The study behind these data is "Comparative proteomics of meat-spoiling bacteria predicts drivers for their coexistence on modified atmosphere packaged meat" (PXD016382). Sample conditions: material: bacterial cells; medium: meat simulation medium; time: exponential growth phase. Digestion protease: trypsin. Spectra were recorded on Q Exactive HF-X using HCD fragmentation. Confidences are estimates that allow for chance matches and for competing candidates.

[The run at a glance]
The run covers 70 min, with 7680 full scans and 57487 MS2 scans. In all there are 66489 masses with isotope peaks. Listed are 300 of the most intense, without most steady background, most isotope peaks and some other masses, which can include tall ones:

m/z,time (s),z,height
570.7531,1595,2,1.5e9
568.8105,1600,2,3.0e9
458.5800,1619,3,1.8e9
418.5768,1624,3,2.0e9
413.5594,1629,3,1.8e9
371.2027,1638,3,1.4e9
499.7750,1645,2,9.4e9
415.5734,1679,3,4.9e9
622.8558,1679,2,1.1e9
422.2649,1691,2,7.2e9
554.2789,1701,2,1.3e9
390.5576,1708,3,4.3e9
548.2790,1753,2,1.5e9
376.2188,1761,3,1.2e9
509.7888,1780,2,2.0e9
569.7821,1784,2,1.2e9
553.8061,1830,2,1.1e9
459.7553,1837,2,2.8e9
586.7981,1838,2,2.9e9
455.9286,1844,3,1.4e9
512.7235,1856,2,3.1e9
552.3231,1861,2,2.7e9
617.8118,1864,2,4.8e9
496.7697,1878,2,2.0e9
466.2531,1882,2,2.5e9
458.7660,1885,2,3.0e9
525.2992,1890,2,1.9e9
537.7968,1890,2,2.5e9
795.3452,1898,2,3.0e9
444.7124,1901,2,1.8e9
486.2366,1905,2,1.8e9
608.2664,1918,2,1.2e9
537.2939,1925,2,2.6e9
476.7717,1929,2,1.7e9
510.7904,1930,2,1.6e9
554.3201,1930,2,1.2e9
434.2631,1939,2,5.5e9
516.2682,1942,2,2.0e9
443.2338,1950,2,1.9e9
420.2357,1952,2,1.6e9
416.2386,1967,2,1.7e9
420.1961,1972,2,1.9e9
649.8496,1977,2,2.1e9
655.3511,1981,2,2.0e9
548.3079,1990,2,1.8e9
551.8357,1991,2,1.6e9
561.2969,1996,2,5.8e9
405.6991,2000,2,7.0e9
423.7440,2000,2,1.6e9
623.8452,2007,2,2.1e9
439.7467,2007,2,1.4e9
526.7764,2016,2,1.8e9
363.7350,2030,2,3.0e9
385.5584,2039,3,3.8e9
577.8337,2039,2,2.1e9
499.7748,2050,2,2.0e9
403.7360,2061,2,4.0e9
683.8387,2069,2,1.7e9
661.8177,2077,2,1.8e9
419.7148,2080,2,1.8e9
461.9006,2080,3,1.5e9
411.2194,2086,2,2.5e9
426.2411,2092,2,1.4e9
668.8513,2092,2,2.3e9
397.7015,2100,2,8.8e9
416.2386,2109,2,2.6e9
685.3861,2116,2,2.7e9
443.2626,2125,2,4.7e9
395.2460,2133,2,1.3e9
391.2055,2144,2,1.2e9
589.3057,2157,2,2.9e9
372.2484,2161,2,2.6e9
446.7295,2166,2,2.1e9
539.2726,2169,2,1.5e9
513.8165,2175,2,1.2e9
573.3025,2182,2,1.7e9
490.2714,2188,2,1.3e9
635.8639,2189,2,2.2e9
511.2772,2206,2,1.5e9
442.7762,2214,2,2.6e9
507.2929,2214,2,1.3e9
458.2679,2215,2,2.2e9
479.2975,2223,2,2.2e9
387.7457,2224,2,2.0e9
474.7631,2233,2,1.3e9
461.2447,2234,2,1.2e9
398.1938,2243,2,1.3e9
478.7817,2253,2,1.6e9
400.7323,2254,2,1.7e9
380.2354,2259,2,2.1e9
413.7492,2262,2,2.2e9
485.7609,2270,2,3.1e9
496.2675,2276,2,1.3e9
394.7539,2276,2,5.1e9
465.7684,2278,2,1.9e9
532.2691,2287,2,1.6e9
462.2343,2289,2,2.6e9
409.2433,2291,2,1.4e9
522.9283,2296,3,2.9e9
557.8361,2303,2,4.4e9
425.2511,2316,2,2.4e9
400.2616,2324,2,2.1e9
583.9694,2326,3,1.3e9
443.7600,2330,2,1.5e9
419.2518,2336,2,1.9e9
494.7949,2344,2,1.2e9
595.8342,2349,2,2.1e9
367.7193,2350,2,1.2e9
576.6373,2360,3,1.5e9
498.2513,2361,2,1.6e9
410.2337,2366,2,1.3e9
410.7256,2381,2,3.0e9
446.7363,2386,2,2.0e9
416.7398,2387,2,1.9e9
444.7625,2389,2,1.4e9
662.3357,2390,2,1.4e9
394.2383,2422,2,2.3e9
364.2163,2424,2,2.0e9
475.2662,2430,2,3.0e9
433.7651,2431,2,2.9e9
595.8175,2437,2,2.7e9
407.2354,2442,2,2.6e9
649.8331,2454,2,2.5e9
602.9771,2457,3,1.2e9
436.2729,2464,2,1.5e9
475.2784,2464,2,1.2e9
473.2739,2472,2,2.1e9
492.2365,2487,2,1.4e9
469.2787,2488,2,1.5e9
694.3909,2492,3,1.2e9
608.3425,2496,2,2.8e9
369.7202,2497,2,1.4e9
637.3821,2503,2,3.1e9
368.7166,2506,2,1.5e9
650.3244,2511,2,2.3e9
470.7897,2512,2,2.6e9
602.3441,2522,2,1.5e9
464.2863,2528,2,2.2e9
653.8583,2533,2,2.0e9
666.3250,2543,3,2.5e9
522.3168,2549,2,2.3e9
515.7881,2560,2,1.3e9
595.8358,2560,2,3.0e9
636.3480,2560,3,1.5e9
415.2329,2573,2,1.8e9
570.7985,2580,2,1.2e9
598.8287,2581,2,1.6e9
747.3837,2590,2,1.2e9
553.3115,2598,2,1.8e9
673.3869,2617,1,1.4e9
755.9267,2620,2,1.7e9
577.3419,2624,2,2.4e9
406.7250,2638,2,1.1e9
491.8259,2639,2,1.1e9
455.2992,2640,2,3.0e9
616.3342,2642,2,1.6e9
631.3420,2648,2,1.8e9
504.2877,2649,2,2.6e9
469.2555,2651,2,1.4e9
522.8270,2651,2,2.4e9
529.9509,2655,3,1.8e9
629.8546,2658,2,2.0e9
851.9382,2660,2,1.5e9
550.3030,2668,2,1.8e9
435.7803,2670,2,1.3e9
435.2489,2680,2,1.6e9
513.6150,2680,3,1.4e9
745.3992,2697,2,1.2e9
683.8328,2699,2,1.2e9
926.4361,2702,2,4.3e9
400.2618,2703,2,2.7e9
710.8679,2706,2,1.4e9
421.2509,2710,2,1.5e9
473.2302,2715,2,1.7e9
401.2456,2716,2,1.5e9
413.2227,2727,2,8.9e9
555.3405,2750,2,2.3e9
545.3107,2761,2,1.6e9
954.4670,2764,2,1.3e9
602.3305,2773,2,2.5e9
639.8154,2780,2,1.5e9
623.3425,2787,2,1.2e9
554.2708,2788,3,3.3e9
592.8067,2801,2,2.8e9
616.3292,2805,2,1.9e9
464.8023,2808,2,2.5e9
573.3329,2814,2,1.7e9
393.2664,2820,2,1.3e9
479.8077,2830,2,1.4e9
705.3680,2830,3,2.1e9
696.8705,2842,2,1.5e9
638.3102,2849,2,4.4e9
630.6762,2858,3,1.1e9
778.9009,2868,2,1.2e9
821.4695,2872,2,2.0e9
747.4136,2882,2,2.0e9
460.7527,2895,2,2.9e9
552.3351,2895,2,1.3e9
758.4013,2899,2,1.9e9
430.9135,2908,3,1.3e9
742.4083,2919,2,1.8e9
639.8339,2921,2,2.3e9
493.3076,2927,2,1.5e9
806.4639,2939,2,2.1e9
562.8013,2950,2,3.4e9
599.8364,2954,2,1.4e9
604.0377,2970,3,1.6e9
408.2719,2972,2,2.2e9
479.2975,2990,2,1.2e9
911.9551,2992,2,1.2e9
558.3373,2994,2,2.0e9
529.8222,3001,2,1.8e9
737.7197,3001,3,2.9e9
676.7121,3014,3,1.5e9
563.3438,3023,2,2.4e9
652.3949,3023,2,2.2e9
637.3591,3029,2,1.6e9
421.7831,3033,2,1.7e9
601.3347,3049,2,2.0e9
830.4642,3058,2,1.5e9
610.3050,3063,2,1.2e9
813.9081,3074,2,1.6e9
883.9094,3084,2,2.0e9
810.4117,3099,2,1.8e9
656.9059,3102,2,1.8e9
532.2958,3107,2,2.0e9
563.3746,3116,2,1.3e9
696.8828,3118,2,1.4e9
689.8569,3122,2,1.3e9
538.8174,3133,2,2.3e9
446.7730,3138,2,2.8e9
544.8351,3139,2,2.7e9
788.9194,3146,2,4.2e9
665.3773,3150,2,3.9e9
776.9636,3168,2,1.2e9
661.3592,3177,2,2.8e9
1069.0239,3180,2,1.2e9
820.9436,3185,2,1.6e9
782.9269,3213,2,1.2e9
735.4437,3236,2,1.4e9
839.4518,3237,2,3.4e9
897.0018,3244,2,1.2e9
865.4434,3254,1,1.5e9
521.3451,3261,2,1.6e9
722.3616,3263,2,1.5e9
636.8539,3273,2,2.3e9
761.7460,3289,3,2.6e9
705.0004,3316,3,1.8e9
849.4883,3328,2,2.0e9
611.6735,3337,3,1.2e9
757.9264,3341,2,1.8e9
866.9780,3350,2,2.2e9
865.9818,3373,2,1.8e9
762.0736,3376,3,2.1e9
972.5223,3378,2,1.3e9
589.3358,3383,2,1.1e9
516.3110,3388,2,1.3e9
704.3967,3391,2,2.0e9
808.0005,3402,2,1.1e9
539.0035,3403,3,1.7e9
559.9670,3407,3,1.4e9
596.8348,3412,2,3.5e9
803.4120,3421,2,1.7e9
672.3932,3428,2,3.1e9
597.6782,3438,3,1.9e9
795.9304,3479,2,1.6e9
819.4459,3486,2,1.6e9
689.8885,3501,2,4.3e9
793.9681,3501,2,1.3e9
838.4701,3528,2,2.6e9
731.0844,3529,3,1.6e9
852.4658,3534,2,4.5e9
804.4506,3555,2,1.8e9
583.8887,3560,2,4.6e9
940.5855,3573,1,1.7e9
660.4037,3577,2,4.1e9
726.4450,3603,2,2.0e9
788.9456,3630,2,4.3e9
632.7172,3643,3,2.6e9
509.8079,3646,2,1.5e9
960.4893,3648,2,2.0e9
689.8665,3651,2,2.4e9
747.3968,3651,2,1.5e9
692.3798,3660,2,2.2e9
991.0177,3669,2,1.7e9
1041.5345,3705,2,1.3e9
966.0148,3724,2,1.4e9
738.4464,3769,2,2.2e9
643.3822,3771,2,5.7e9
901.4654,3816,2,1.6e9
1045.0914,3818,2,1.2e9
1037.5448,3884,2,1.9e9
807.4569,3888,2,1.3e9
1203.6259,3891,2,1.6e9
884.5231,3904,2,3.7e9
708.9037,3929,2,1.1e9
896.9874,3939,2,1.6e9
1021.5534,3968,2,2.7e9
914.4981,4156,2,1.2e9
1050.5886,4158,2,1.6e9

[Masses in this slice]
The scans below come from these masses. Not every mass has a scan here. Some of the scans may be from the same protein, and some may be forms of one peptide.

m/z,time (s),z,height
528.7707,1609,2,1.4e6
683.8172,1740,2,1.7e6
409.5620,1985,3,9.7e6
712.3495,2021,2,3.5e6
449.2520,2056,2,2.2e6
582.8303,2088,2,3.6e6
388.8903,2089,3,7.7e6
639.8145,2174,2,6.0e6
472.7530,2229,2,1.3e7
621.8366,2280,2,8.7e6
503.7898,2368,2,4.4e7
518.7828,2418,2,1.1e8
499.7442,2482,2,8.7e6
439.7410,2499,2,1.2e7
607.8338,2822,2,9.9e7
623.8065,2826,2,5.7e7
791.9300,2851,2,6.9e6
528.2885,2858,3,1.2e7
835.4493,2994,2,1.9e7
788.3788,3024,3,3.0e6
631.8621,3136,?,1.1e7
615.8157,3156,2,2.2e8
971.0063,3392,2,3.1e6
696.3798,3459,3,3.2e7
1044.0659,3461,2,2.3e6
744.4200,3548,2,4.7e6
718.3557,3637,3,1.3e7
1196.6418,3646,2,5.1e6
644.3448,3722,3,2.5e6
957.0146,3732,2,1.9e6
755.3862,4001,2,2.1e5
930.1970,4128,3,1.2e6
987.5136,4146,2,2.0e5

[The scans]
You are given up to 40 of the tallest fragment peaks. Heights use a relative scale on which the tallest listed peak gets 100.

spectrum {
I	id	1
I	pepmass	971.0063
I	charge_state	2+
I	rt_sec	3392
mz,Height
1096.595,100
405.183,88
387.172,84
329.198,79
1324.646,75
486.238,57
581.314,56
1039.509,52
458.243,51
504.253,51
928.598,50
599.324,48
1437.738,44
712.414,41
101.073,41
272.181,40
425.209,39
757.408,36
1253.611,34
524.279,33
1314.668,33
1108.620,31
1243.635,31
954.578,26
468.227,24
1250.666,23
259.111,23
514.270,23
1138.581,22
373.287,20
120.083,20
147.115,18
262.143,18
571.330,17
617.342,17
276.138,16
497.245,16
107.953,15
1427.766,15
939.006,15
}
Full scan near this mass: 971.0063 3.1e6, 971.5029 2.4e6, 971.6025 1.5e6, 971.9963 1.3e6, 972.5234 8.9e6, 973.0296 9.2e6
Proposed sequence: ISANQLAM(ox)PEIWIEPGR - 0.90
Source protein: Diaminopimelate decarboxylase (lysA, A0A1D2KJ48)
Fragment matches:
1096.595	y9
329.198	y3
458.243	y4
101.073	Q immonium
757.408	y6
1314.668	y11
1243.635	y10
1250.666	y11-CH4SO
514.270	b5
571.330	y5
497.245	b5-NH3
1427.766	y12
Probable co-eluting peptide: EFQVIADVGEDTIVYDK [z=2] - y1 147.115, y2 262.143, b3 405.183, y3 425.209, b4 504.253, y4 524.279, b5 617.342, y9 1039.509, y10 1138.581, y11 1253.611, y12 1324.646, y13 1437.738

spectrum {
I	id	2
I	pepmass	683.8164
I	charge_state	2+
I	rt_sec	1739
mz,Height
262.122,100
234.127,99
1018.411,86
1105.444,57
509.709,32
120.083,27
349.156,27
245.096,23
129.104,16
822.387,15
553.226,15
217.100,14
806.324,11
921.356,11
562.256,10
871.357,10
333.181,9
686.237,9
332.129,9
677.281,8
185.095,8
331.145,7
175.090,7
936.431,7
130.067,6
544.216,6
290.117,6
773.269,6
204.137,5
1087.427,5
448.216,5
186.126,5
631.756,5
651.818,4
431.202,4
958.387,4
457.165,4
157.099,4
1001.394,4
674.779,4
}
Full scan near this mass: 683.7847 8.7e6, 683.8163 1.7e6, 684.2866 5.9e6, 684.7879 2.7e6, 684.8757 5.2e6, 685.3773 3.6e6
Proposed sequence: PSVM(ox)NPNYASDR - 0.85; else another sequence or form - 0.15
Source protein: ABC transporter substrate-binding protein (CNY62_11230, A0A1D2KW31)
Fragment matches:
822.387	y7
185.095	b2
936.431	y8
651.818	p-CH4SO^2+
431.202	b4
157.099	a2

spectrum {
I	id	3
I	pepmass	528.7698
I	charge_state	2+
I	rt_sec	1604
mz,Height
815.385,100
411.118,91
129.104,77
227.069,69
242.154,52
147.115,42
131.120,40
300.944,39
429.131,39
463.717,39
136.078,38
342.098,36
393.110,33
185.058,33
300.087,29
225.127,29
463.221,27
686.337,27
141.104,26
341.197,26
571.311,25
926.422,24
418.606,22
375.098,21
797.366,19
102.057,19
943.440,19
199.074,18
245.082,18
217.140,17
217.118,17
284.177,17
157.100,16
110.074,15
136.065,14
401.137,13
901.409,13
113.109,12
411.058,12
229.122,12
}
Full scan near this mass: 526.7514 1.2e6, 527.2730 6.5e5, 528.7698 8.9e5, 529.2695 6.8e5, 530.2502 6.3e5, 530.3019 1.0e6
Proposed sequence: IQEDMVGHK - 0.99
Source protein: Small ribosomal subunit protein uS19 (rpsS, A0A1D2LH67)
Fragment matches:
815.385	y7
129.104	y1-H2O
242.154	b2
147.115	y1
463.717	y8-NH3^2+
225.127	b2-NH3
463.221	y8-H2O^2+
686.337	y6
341.197	y3
571.311	y5
926.422	y8-NH3
797.366	y7-H2O
102.057	E immonium
943.440	y8
284.177	y2
110.074	H immonium

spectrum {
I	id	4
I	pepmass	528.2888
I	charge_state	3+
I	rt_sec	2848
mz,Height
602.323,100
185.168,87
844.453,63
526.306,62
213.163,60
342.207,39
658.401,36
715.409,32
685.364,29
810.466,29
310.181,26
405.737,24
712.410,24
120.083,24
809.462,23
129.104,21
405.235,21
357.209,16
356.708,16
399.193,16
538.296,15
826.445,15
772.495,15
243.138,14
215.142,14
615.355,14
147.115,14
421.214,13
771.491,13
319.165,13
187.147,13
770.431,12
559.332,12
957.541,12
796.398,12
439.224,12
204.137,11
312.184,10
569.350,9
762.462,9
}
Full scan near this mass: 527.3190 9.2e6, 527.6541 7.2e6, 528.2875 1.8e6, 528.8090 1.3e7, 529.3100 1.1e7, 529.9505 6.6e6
Proposed sequence: KPVGSGPFQFVEYK - 0.99
Source protein: ABC transporter substrate-binding protein (CNY62_11230, A0A1D2KW31)
Fragment matches:
526.306	b6
685.364	y5
310.181	y2
120.083	F immonium
129.104	y1-H2O
538.296	y4
147.115	y1
421.214	y3-H2O
770.431	b8
796.398	y6-NH3
439.224	y3
312.184	b7^2+
Probable co-eluting peptide: VLELPSVDGK [z=2] - y2 204.137, b2 213.163, y3 319.165, b3 342.207, y6 602.323, y7 715.409, y8 844.453, y9 957.541

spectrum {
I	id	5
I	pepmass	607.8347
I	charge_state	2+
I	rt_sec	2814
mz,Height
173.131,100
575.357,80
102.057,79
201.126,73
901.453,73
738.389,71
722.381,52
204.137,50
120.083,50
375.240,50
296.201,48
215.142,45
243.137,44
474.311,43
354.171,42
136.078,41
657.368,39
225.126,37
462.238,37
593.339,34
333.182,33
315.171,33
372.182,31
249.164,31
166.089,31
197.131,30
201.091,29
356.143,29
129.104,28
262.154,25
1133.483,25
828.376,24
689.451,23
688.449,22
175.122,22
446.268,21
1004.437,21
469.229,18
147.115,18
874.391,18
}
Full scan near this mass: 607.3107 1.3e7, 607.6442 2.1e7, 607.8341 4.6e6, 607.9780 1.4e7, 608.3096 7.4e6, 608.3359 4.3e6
Proposed sequence: LSIYYLNNSK - 0.99
Source protein: ABC transporter substrate-binding protein (CNY62_11230, A0A1D2KW31)
Fragment matches:
173.131	a2
201.126	b2
901.453	y7
738.389	y6
296.201	b3-H2O
136.078	Y immonium
462.238	y4
129.104	y1-H2O
147.115	y1
Probable co-eluting peptide: MSHISTGGGASLEFIEGK [z=3] - y2 204.137, y3 333.182, b3 356.143, y4 446.268, b4 469.229, y5 593.339, y6 722.381, b9 828.376

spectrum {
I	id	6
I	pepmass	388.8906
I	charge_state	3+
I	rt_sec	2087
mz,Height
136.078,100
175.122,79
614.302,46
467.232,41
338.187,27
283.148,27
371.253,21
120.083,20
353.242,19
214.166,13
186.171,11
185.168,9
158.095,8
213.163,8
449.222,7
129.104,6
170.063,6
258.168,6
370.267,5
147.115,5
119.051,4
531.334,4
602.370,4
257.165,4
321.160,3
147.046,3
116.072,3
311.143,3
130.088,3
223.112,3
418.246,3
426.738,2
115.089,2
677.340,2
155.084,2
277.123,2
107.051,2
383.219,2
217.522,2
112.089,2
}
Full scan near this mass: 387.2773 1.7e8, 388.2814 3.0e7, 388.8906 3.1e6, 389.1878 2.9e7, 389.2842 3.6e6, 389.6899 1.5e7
Proposed sequence: QALSYALDRK - 0.99
Source protein: ABC transporter substrate-binding protein (CNY62_11230, A0A1D2KW31)
Fragment matches:
136.078	Y immonium
129.104	y1-H2O
147.115	y1
531.334	y4
602.370	y5
257.165	y4-H2O^2+
130.088	y1-NH3
418.246	y3
426.738	y7^2+
383.219	y6^2+
112.089	R-NH3 immonium

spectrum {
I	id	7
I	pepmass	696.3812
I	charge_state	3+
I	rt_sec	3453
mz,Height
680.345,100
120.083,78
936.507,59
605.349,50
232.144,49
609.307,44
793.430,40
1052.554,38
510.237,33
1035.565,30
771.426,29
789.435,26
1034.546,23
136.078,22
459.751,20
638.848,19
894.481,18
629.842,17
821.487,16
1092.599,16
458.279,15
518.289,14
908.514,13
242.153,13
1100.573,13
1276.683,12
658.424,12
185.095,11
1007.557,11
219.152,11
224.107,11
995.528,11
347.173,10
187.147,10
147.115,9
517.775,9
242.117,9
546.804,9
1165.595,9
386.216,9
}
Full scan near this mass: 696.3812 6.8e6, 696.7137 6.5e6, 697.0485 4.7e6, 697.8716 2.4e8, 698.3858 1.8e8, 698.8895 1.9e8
Proposed sequence: RSTIFPSFVGTTIAVYDGR - 0.99
Source protein: Small ribosomal subunit protein uS19 (rpsS, A0A1D2LH67)
Fragment matches:
680.345	y6
120.083	F immonium
936.507	b8
605.349	b5
232.144	y2
609.307	y5
793.430	y7
1052.554	y10
510.237	y4
771.426	b7-H2O
789.435	b7
1034.546	y10-H2O
136.078	Y immonium
459.751	b8-H2O^2+
638.848	b12-H2O^2+
894.481	y8
1092.599	b10
458.279	b4
518.289	b9^2+
908.514	a8
1276.683	b12-H2O
185.095	int. PS
995.528	y9
347.173	y3
517.775	y10-H2O^2+
546.804	b10^2+
386.216	b7-H2O^2+

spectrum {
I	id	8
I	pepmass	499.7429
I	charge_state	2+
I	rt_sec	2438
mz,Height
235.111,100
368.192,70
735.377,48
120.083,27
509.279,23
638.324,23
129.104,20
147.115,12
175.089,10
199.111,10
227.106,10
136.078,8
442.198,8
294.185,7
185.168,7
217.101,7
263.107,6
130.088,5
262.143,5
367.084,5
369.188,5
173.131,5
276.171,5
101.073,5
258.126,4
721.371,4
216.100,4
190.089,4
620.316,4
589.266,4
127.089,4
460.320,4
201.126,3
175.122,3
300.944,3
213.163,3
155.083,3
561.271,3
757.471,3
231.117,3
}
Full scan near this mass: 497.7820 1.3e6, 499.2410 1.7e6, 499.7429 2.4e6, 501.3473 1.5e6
Proposed sequence: none found

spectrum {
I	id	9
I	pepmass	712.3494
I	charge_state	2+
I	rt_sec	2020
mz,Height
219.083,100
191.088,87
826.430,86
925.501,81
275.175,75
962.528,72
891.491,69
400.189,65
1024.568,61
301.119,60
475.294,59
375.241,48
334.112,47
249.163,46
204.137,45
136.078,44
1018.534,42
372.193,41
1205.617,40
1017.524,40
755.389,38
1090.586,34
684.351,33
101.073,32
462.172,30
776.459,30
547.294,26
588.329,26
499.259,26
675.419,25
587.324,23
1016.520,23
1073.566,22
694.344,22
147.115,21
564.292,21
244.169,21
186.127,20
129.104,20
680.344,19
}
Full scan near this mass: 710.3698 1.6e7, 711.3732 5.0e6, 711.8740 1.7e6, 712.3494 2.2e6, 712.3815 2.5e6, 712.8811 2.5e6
Proposed sequence: M(ox)ADQADTTVSIAGK - 0.99
Source protein: Diaminopimelate decarboxylase (lysA, A0A1D2KJ48)
Fragment matches:
219.083	b2
191.088	a2
275.175	y3
962.528	y10
891.491	y9
475.294	y5
334.112	b3
204.137	y2
1205.617	y12
1090.586	y11
101.073	Q immonium
462.172	b4
776.459	y8
675.419	y7
1073.566	y11-NH3
147.115	y1
186.127	y2-H2O
129.104	y1-H2O

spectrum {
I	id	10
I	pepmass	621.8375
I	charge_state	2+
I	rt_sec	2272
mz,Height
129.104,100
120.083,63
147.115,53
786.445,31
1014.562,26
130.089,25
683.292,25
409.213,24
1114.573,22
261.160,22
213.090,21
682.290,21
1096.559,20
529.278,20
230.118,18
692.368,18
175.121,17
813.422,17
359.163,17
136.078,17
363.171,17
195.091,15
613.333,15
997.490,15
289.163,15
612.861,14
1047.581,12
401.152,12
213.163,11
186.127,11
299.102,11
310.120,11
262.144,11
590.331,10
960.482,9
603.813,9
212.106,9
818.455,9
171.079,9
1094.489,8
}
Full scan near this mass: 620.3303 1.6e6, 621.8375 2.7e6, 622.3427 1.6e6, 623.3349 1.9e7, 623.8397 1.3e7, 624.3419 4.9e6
Proposed sequence: KGPFADDH(ox)LVK - 0.70; else another sequence or form - 0.30
Source protein: Small ribosomal subunit protein uS19 (rpsS, A0A1D2LH67), if the peptide is right
Fragment matches:
129.104	y1-H2O
120.083	F immonium
147.115	y1
130.089	y1-NH3
1114.573	y10
1096.559	b10
529.278	y9^2+
813.422	y7
997.490	b9
186.127	b2

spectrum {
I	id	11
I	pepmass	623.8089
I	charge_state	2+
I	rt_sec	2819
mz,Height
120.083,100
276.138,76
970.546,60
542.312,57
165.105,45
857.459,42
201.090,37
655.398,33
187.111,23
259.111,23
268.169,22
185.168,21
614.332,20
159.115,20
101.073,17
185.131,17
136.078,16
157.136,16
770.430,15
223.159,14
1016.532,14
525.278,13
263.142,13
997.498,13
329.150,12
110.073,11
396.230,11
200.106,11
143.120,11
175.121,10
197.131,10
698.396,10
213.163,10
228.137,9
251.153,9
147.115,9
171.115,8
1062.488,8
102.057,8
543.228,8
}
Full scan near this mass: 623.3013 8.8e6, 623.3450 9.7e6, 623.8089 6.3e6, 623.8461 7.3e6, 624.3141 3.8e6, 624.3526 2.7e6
Proposed sequence: IATYELM(ox)FDK - 0.60; else another sequence or form - 0.40
Source protein: Transcription antitermination protein NusB (nusB, A0A1D2K6T1), if the peptide is right
Fragment matches:
120.083	F immonium
268.169	b3-H2O
185.131	b2
136.078	Y immonium
157.136	a2
147.115	y1
1062.488	y8

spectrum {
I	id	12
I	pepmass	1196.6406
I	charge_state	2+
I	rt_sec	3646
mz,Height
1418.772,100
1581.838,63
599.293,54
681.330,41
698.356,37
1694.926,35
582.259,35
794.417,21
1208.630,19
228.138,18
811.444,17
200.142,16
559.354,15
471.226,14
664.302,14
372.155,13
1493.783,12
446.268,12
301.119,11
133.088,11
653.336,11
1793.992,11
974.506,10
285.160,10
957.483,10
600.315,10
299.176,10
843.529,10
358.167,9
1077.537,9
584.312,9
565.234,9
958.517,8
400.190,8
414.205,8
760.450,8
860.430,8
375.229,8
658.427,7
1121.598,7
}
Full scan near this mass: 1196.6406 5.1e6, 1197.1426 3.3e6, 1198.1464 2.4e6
Proposed sequence: NIADNAVIYPISYDNAVLALDK - 0.99
Source protein: ABC transporter substrate-binding protein (CNY62_11230, A0A1D2KW31)
Fragment matches:
1418.772	y13
1581.838	y14
599.293	b6
681.330	b7-NH3
698.356	b7
1694.926	y15
582.259	b6-NH3
794.417	b8-NH3
1208.630	y11
228.138	b2
811.444	b8
200.142	a2
559.354	y5
372.155	int. ADNA
446.268	y4
301.119	int. ADN
1793.992	y16
974.506	b9
285.160	int. NAV
957.483	b9-NH3
299.176	b3
400.190	int. DNAV
414.205	b4
375.229	y3
658.427	y6
1121.598	y10

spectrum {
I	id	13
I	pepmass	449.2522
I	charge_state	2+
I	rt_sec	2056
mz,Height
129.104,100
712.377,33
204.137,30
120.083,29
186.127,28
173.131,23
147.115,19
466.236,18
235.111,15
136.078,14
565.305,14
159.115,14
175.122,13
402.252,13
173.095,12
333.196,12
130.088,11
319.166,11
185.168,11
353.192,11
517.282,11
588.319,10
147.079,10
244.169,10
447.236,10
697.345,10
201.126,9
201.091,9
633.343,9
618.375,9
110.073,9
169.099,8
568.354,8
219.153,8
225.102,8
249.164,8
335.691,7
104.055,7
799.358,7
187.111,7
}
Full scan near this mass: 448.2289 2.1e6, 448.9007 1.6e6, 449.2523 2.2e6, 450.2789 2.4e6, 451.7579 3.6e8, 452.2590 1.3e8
Proposed sequence: GKFVFDGK - 0.99
Source protein: ABC transporter substrate-binding protein (CNY62_11230, A0A1D2KW31)
Fragment matches:
129.104	y1-H2O
712.377	y6
204.137	y2
120.083	F immonium
186.127	b2
147.115	y1
466.236	y4
565.305	y5
333.196	b3
130.088	y1-NH3
319.166	y3
169.099	b2-NH3
187.111	y2-NH3

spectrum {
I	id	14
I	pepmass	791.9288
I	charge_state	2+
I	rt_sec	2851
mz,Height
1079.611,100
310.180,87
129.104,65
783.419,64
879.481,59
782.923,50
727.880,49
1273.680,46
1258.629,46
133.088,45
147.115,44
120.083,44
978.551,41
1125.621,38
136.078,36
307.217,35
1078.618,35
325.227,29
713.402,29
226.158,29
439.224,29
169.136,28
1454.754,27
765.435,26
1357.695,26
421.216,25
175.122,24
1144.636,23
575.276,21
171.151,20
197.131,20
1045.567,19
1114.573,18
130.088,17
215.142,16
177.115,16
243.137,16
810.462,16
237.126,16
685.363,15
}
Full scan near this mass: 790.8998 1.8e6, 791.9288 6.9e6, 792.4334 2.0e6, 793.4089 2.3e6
Same neutral mass as scan 4, in a different charge state and at about the same time. Shared peaks include scan 4's y1, y2, y3 and y5.
Proposed sequence: KPVGSGPFQFVEYK - 0.99
Source protein: ABC transporter substrate-binding protein (CNY62_11230, A0A1D2KW31)
Fragment matches:
310.180	y2
129.104	y1-H2O
783.419	p-NH3^2+
782.923	p-H2O^2+
727.880	y13^2+
1273.680	b12
1258.629	y11
147.115	y1
120.083	F immonium
136.078	Y immonium
307.217	b3-H2O
325.227	b3
226.158	b2
439.224	y3
169.136	int. PV-CO
1454.754	y13
1357.695	y12
421.216	y3-H2O
1144.636	b11
197.131	int. PV
1045.567	b10
1114.573	y9
130.088	y1-NH3
685.363	y5

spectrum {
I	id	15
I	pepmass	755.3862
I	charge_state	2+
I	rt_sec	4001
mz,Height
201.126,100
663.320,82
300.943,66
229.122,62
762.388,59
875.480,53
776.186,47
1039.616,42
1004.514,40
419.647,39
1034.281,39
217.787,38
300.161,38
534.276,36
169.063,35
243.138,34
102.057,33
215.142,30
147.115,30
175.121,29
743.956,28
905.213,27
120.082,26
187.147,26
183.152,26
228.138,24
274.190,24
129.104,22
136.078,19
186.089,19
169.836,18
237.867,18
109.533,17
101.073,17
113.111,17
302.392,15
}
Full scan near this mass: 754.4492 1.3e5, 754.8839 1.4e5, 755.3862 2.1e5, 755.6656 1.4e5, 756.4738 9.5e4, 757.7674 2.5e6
Proposed sequence: unassigned

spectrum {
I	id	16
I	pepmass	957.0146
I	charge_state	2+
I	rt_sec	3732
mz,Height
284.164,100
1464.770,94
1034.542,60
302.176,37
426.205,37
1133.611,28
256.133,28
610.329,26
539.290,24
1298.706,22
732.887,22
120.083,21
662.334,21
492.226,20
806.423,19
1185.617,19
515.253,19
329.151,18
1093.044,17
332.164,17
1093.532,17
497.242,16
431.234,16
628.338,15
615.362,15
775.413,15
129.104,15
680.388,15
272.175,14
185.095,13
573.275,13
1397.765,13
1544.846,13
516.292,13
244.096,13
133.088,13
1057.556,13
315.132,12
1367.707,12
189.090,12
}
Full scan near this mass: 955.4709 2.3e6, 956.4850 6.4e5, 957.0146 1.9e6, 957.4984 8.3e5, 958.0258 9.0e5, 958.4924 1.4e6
Proposed sequence: STIFPSFVGTTIAVYD(-h2o)GR - 0.85; else another sequence or form - 0.15
Source protein: Small ribosomal subunit protein uS19 (rpsS, A0A1D2LH67)
Fragment matches:
284.164	b3-H2O
1464.770	y14
1034.542	y10
302.176	b3
1133.611	y11
732.887	y14^2+
120.083	F immonium
662.334	y6
492.226	y4
806.423	y15^2+
332.164	int. FPS
431.234	b4-H2O
775.413	y7
185.095	int. PS
1367.707	y13
189.090	b2

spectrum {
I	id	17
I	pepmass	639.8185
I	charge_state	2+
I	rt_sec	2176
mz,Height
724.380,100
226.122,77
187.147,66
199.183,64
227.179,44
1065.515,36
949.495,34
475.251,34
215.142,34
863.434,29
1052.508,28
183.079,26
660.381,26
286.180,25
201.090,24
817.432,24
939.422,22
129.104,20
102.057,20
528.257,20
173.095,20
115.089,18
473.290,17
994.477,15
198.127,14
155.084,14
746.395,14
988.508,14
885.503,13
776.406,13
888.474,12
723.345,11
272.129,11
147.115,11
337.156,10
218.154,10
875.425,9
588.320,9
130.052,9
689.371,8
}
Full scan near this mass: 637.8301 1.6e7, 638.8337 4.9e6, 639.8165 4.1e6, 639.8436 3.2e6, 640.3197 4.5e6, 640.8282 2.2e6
Proposed sequence: EAEPQPVSM(ox)FK - 0.90
Source protein: ABC transporter substrate-binding protein (CNY62_11230, A0A1D2KW31)
Fragment matches:
724.380	y6
949.495	y8
475.251	y8^2+
183.079	b2-H2O
660.381	y6-CH4SO
201.090	b2
129.104	y1-H2O
102.057	a1
528.257	y4
173.095	a2
147.115	y1

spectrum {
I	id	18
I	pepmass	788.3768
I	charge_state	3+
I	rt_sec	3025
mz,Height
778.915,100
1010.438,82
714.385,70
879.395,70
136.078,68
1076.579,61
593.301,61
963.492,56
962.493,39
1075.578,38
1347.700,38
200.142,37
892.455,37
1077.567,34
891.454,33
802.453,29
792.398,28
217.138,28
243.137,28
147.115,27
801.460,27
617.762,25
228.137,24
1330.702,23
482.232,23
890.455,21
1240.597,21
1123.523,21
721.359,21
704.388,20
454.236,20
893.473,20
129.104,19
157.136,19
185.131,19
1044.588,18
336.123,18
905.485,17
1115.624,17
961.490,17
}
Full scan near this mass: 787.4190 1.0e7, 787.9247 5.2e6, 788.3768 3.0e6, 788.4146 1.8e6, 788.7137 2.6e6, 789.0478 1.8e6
Proposed sequence: NKDYSIAIN(deam)GYIMGNDPDAYK - 0.85; else another sequence or form - 0.15
Source protein: ABC transporter substrate-binding protein (CNY62_11230, A0A1D2KW31)
Fragment matches:
1010.438	y9
879.395	y8
136.078	Y immonium
593.301	y5
792.398	b7
147.115	y1
1240.597	b11
1123.523	y10
721.359	b6
129.104	y1-H2O
336.123	int. N(deam)GY
905.485	b8

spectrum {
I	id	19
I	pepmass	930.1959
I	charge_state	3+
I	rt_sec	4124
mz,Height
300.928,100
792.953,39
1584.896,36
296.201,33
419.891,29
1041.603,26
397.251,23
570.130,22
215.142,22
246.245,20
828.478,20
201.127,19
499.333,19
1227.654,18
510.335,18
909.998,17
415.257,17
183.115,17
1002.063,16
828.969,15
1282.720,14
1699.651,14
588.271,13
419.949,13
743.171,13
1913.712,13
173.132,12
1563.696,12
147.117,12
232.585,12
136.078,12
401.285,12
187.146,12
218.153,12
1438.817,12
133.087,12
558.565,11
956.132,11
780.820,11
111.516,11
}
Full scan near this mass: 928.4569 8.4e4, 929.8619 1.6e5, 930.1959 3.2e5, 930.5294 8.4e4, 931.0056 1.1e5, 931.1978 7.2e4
Proposed sequence: VTLTLQEALYAPLFWELDGKPALAK picked at isotope +1 - 0.90
Source protein: ABC transporter substrate-binding protein (CNY62_11230, A0A1D2KW31)
Fragment matches:
792.953	y14^2+
1584.896	y14
296.201	b3-H2O
1041.603	y10
397.251	b4-H2O
215.142	int. TL
828.478	y15^2+
201.127	b2
499.333	y5
1227.654	y11
510.335	b5-H2O
909.998	y16^2+
415.257	b4
183.115	b2-H2O
1002.063	y18^2+
1282.720	b12-H2O
173.132	a2
147.117	y1
136.078	Y immonium
187.146	int. TL-CO
218.153	y2

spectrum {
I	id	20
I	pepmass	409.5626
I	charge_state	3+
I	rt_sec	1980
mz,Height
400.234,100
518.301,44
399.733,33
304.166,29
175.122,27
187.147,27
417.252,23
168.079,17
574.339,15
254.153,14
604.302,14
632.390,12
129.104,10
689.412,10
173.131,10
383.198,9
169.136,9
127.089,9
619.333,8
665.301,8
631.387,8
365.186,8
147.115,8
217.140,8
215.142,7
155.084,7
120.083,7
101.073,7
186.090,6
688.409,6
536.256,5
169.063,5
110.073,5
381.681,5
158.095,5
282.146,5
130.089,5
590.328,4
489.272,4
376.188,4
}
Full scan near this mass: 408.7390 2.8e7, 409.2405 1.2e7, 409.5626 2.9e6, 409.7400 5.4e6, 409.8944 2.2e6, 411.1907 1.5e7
Proposed sequence: none found

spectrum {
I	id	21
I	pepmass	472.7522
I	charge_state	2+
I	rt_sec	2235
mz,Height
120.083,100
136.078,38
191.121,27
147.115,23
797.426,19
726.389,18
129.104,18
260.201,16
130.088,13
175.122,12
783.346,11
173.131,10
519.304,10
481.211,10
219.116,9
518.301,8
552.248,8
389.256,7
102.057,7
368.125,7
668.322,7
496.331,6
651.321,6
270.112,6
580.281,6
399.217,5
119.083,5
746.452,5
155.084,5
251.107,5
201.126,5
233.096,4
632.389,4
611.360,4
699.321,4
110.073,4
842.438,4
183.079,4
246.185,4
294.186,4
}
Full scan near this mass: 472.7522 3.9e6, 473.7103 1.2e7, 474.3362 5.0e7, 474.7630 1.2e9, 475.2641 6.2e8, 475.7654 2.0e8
Proposed sequence: FADDHLVK - 0.99
Source protein: Small ribosomal subunit protein uS19 (rpsS, A0A1D2LH67)
Fragment matches:
120.083	F immonium
191.121	a2
147.115	y1
797.426	y7
726.389	y6
129.104	y1-H2O
130.088	y1-NH3
481.211	int. DDHL
219.116	b2
368.125	int. DDH
496.331	y4
399.217	y7^2+
611.360	y5
699.321	b6
110.073	H immonium
246.185	y2

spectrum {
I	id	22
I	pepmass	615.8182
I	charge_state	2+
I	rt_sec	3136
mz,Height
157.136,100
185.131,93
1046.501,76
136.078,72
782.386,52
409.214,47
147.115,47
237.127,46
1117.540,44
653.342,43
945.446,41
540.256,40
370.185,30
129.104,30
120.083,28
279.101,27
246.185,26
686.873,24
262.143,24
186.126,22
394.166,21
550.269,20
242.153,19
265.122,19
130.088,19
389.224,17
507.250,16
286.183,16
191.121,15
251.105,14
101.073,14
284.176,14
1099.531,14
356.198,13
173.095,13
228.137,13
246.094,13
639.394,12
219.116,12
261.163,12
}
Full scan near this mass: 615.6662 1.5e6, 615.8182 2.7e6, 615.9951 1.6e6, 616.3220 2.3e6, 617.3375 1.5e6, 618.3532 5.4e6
Proposed sequence: IATYELMFDK - 0.99
Source protein: Transcription antitermination protein NusB (nusB, A0A1D2K6T1)
Fragment matches:
157.136	a2
185.131	b2
1046.501	y8
136.078	Y immonium
782.386	y6
409.214	y3
147.115	y1
237.127	int. TY-CO
1117.540	y9
653.342	y5
945.446	y7
540.256	y4
129.104	y1-H2O
120.083	F immonium
262.143	y2
394.166	int. TYE
550.269	y9-H2O^2+
265.122	int. TY
130.088	y1-NH3
507.250	int. TYEL
286.183	b3
1099.531	y9-H2O
173.095	int. AT

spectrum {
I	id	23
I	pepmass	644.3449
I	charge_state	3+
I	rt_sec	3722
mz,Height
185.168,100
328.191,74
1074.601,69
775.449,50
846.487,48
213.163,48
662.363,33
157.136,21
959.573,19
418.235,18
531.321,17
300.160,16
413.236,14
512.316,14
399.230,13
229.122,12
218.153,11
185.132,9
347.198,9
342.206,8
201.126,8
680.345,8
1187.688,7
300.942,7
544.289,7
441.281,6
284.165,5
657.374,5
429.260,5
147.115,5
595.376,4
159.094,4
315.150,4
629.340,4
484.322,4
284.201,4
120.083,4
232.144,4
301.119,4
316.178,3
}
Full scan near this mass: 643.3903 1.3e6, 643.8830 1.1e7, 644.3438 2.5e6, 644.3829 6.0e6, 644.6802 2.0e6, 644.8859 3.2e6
Proposed sequence: STIFPSFVGTTIAVYDGR - 0.60; else another sequence or form - 0.40
Source protein: Small ribosomal subunit protein uS19 (rpsS, A0A1D2LH67), if the peptide is right
Fragment matches:
680.345	y6
284.165	b3-H2O
120.083	F immonium
232.144	y2

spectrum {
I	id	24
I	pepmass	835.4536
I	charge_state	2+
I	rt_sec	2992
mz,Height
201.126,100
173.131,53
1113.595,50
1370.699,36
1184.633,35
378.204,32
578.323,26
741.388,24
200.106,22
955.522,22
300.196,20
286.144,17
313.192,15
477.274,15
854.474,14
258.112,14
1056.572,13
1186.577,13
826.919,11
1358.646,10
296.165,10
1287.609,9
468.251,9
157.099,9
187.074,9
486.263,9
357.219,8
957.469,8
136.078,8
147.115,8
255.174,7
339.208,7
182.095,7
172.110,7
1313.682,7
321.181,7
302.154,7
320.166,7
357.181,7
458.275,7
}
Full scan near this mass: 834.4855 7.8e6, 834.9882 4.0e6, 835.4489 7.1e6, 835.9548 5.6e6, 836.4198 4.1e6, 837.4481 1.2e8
Proposed sequence: SLVGEAGTTLYTVGSSK - 0.90
Source protein: Diaminopimelate decarboxylase (lysA, A0A1D2KJ48)
Fragment matches:
201.126	b2
173.131	a2
1113.595	y11
1370.699	y14
1184.633	y12
378.204	y4
578.323	y6
741.388	y7
955.522	y9
300.196	b3
286.144	int. VGE
477.274	y5
854.474	y8
258.112	int. GEA
1056.572	y10
468.251	b5-H2O
157.099	int. VG
187.074	int. GE
486.263	b5
357.219	b4
136.078	Y immonium
147.115	y1
339.208	b4-H2O
1313.682	y13
321.181	y3
357.181	int. VGEA

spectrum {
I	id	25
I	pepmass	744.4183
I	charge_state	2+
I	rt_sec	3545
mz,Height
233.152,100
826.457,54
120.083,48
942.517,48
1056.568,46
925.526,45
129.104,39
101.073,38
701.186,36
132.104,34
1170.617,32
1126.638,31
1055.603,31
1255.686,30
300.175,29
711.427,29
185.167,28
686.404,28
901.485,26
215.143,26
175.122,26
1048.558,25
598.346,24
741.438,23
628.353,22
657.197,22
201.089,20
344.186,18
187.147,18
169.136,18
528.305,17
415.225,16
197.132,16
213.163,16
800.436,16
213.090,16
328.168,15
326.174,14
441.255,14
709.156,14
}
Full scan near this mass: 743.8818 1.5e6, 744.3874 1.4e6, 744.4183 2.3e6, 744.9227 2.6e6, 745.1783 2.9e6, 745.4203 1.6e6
Proposed sequence: KFVN(-nh3)GVISNIAETI - 0.70; else another sequence or form - 0.30
Source protein: Transcription antitermination protein NusB (nusB, A0A1D2K6T1), if the peptide is right
Fragment matches:
233.152	y2
120.083	F immonium
942.517	b9
132.104	y1
1126.638	b11
1055.603	b10
1255.686	b12
215.143	y2-H2O
741.438	b7
628.353	b6
344.186	y3-H2O
528.305	b10^2+
415.225	y4-H2O

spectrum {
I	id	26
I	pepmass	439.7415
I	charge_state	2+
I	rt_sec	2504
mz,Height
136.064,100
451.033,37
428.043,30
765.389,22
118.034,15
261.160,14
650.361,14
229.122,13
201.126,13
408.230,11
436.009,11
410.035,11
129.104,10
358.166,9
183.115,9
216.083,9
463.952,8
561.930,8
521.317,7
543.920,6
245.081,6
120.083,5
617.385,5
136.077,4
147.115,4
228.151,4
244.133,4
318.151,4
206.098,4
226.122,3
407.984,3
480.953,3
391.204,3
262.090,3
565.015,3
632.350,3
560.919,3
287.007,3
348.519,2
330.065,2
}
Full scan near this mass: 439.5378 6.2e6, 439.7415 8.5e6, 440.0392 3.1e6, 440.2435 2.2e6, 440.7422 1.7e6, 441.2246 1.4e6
Proposed sequence: LDELFNK - 0.99
Source protein: ABC transporter substrate-binding protein (CNY62_11230, A0A1D2KW31)
Fragment matches:
765.389	y6
261.160	y2
650.361	y5
229.122	b2
201.126	a2
408.230	y3
129.104	y1-H2O
358.166	b3
521.317	y4
120.083	F immonium
147.115	y1
244.133	y2-NH3
391.204	y3-NH3
632.350	y5-H2O

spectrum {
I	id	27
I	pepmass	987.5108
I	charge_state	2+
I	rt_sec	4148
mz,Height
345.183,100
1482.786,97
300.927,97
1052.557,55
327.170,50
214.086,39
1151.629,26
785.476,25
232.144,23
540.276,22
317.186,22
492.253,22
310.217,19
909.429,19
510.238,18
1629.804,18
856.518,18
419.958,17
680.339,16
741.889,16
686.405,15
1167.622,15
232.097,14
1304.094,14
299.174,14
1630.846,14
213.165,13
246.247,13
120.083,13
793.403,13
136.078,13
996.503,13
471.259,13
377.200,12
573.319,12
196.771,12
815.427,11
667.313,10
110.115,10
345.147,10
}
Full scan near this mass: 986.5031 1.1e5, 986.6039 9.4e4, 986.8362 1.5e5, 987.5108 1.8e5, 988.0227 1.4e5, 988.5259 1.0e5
Proposed sequence: (carb)-STIFPSFVGTTIAVYDGR - 0.40; else another sequence or form - 0.60
Source protein: Small ribosomal subunit protein uS19 (rpsS, A0A1D2LH67), if the peptide is right
Fragment matches:
345.183	b3
1482.786	y14
1052.557	y10
327.170	b3-H2O
214.086	b2-H2O
1151.629	y11
232.144	y2
317.186	a3
492.253	b4
510.238	y4
680.339	y6
741.889	y14^2+
232.097	b2
120.083	F immonium
136.078	Y immonium
815.427	y15^2+

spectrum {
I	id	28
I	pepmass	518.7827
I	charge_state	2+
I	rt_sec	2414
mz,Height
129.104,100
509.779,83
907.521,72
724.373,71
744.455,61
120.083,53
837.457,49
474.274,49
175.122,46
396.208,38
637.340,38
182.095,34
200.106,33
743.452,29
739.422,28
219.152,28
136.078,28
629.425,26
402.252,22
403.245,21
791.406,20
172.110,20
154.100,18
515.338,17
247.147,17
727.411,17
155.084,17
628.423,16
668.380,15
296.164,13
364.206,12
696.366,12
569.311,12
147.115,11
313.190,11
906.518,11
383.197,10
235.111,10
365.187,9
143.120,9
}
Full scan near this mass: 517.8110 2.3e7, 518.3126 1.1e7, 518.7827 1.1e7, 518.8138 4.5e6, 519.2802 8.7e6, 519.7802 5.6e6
Proposed sequence: QALSYALDR - 0.99
Source protein: ABC transporter substrate-binding protein (CNY62_11230, A0A1D2KW31)
Fragment matches:
509.779	p-H2O^2+
724.373	y6
837.457	y7
474.274	y4
175.122	y1
637.340	y5
182.095	b2-H2O
200.106	b2
136.078	Y immonium
172.110	a2
296.164	b3-NH3
313.190	b3
383.197	b4-NH3
235.111	int. YA
Probable co-eluting peptide: KYDLIAVGR [z=2] - y4 402.252, y5 515.338, y6 628.423, y7 743.452, y8 906.518

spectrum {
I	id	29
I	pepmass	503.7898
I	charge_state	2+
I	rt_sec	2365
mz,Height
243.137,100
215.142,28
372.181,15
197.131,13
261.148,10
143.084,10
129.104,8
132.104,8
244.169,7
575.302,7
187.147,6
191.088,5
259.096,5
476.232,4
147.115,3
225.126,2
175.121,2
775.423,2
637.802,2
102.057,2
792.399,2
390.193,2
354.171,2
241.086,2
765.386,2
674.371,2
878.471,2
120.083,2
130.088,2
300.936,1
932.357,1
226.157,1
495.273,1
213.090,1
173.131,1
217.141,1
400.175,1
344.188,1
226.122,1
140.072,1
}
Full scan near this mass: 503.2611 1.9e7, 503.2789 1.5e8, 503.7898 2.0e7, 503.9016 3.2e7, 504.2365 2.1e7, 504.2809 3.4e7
Proposed sequence: KLDELFNK - 0.90
Source protein: ABC transporter substrate-binding protein (CNY62_11230, A0A1D2KW31)
Fragment matches:
147.115	y1
765.386	y6
878.471	y7
120.083	F immonium
130.088	y1-NH3
495.273	p-NH3^2+

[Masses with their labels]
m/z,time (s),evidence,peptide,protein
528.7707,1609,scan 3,IQEDMVGHK,rpsS
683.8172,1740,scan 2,PSVM(ox)NPNYASDR,ABC transporter substrate-binding protein (A0A1D2KW31)
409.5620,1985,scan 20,unknown,-
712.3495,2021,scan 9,M(ox)ADQADTTVSIAGK,lysA
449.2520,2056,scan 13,GKFVFDGK,ABC transporter substrate-binding protein (A0A1D2KW31)
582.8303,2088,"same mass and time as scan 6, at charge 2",QALSYALDRK,ABC transporter substrate-binding protein (A0A1D2KW31)
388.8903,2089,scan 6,QALSYALDRK,ABC transporter substrate-binding protein (A0A1D2KW31)
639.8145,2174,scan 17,EAEPQPVSM(ox)FK,ABC transporter substrate-binding protein (A0A1D2KW31)
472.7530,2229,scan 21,FADDHLVK,rpsS
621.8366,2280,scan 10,KGPFADDH(ox)LVK (uncertain),"rpsS, if the peptide is right"
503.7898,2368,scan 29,KLDELFNK,ABC transporter substrate-binding protein (A0A1D2KW31)
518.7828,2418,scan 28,QALSYALDR,ABC transporter substrate-binding protein (A0A1D2KW31)
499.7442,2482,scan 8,unknown,-
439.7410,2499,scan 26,LDELFNK,ABC transporter substrate-binding protein (A0A1D2KW31)
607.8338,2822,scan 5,LSIYYLNNSK,ABC transporter substrate-binding protein (A0A1D2KW31)
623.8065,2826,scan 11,IATYELM(ox)FDK (uncertain),"nusB, if the peptide is right"
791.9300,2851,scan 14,KPVGSGPFQFVEYK,ABC transporter substrate-binding protein (A0A1D2KW31)
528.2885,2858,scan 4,KPVGSGPFQFVEYK,ABC transporter substrate-binding protein (A0A1D2KW31)
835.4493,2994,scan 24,SLVGEAGTTLYTVGSSK,lysA
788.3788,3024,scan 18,NKDYSIAIN(deam)GYIMGNDPDAYK,ABC transporter substrate-binding protein (A0A1D2KW31)
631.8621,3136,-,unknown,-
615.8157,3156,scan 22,IATYELMFDK,nusB
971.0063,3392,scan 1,ISANQLAM(ox)PEIWIEPGR,lysA
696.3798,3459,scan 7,RSTIFPSFVGTTIAVYDGR,rpsS
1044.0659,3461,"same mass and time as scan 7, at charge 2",RSTIFPSFVGTTIAVYDGR,rpsS
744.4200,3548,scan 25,KFVN(-nh3)GVISNIAETI (uncertain),"nusB, if the peptide is right"
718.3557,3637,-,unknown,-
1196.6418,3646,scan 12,NIADNAVIYPISYDNAVLALDK,ABC transporter substrate-binding protein (A0A1D2KW31)
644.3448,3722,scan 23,STIFPSFVGTTIAVYDGR (uncertain),"rpsS, if the peptide is right"
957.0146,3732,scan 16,STIFPSFVGTTIAVYD(-h2o)GR,rpsS
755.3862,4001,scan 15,unknown,-
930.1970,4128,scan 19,VTLTLQEALYAPLFWELDGKPALAK picked at isotope +1,ABC transporter substrate-binding protein (A0A1D2KW31)
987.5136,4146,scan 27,(carb)-STIFPSFVGTTIAVYDGR (only a guess),"rpsS, if the peptide is right"

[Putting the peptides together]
- Scans 1, 9 and 24: 3 peptides of Diaminopimelate decarboxylase (lysA, A0A1D2KJ48). These scans cover residues 277-310 and 346-359 of its 436 residues.
- Scans 2, 4, 5, 6, 12, 13, 14, 17, 18, 19, 26, 28 and 29: 12 peptides of ABC transporter substrate-binding protein (CNY62_11230, A0A1D2KW31). These scans cover residues 50-86, 136-143, 195-208, 299-308, 364-373, 412-432, 450-457, 477-498 and 505-515 of its 524 residues.
- Scans 3, 7, 16 and 21: 4 peptides of Small ribosomal subunit protein uS19 (rpsS, A0A1D2LH67). These scans cover residues 10-17, 37-55 and 62-70 of its 91 residues. Scans 10, 23 and 27 may belong here too.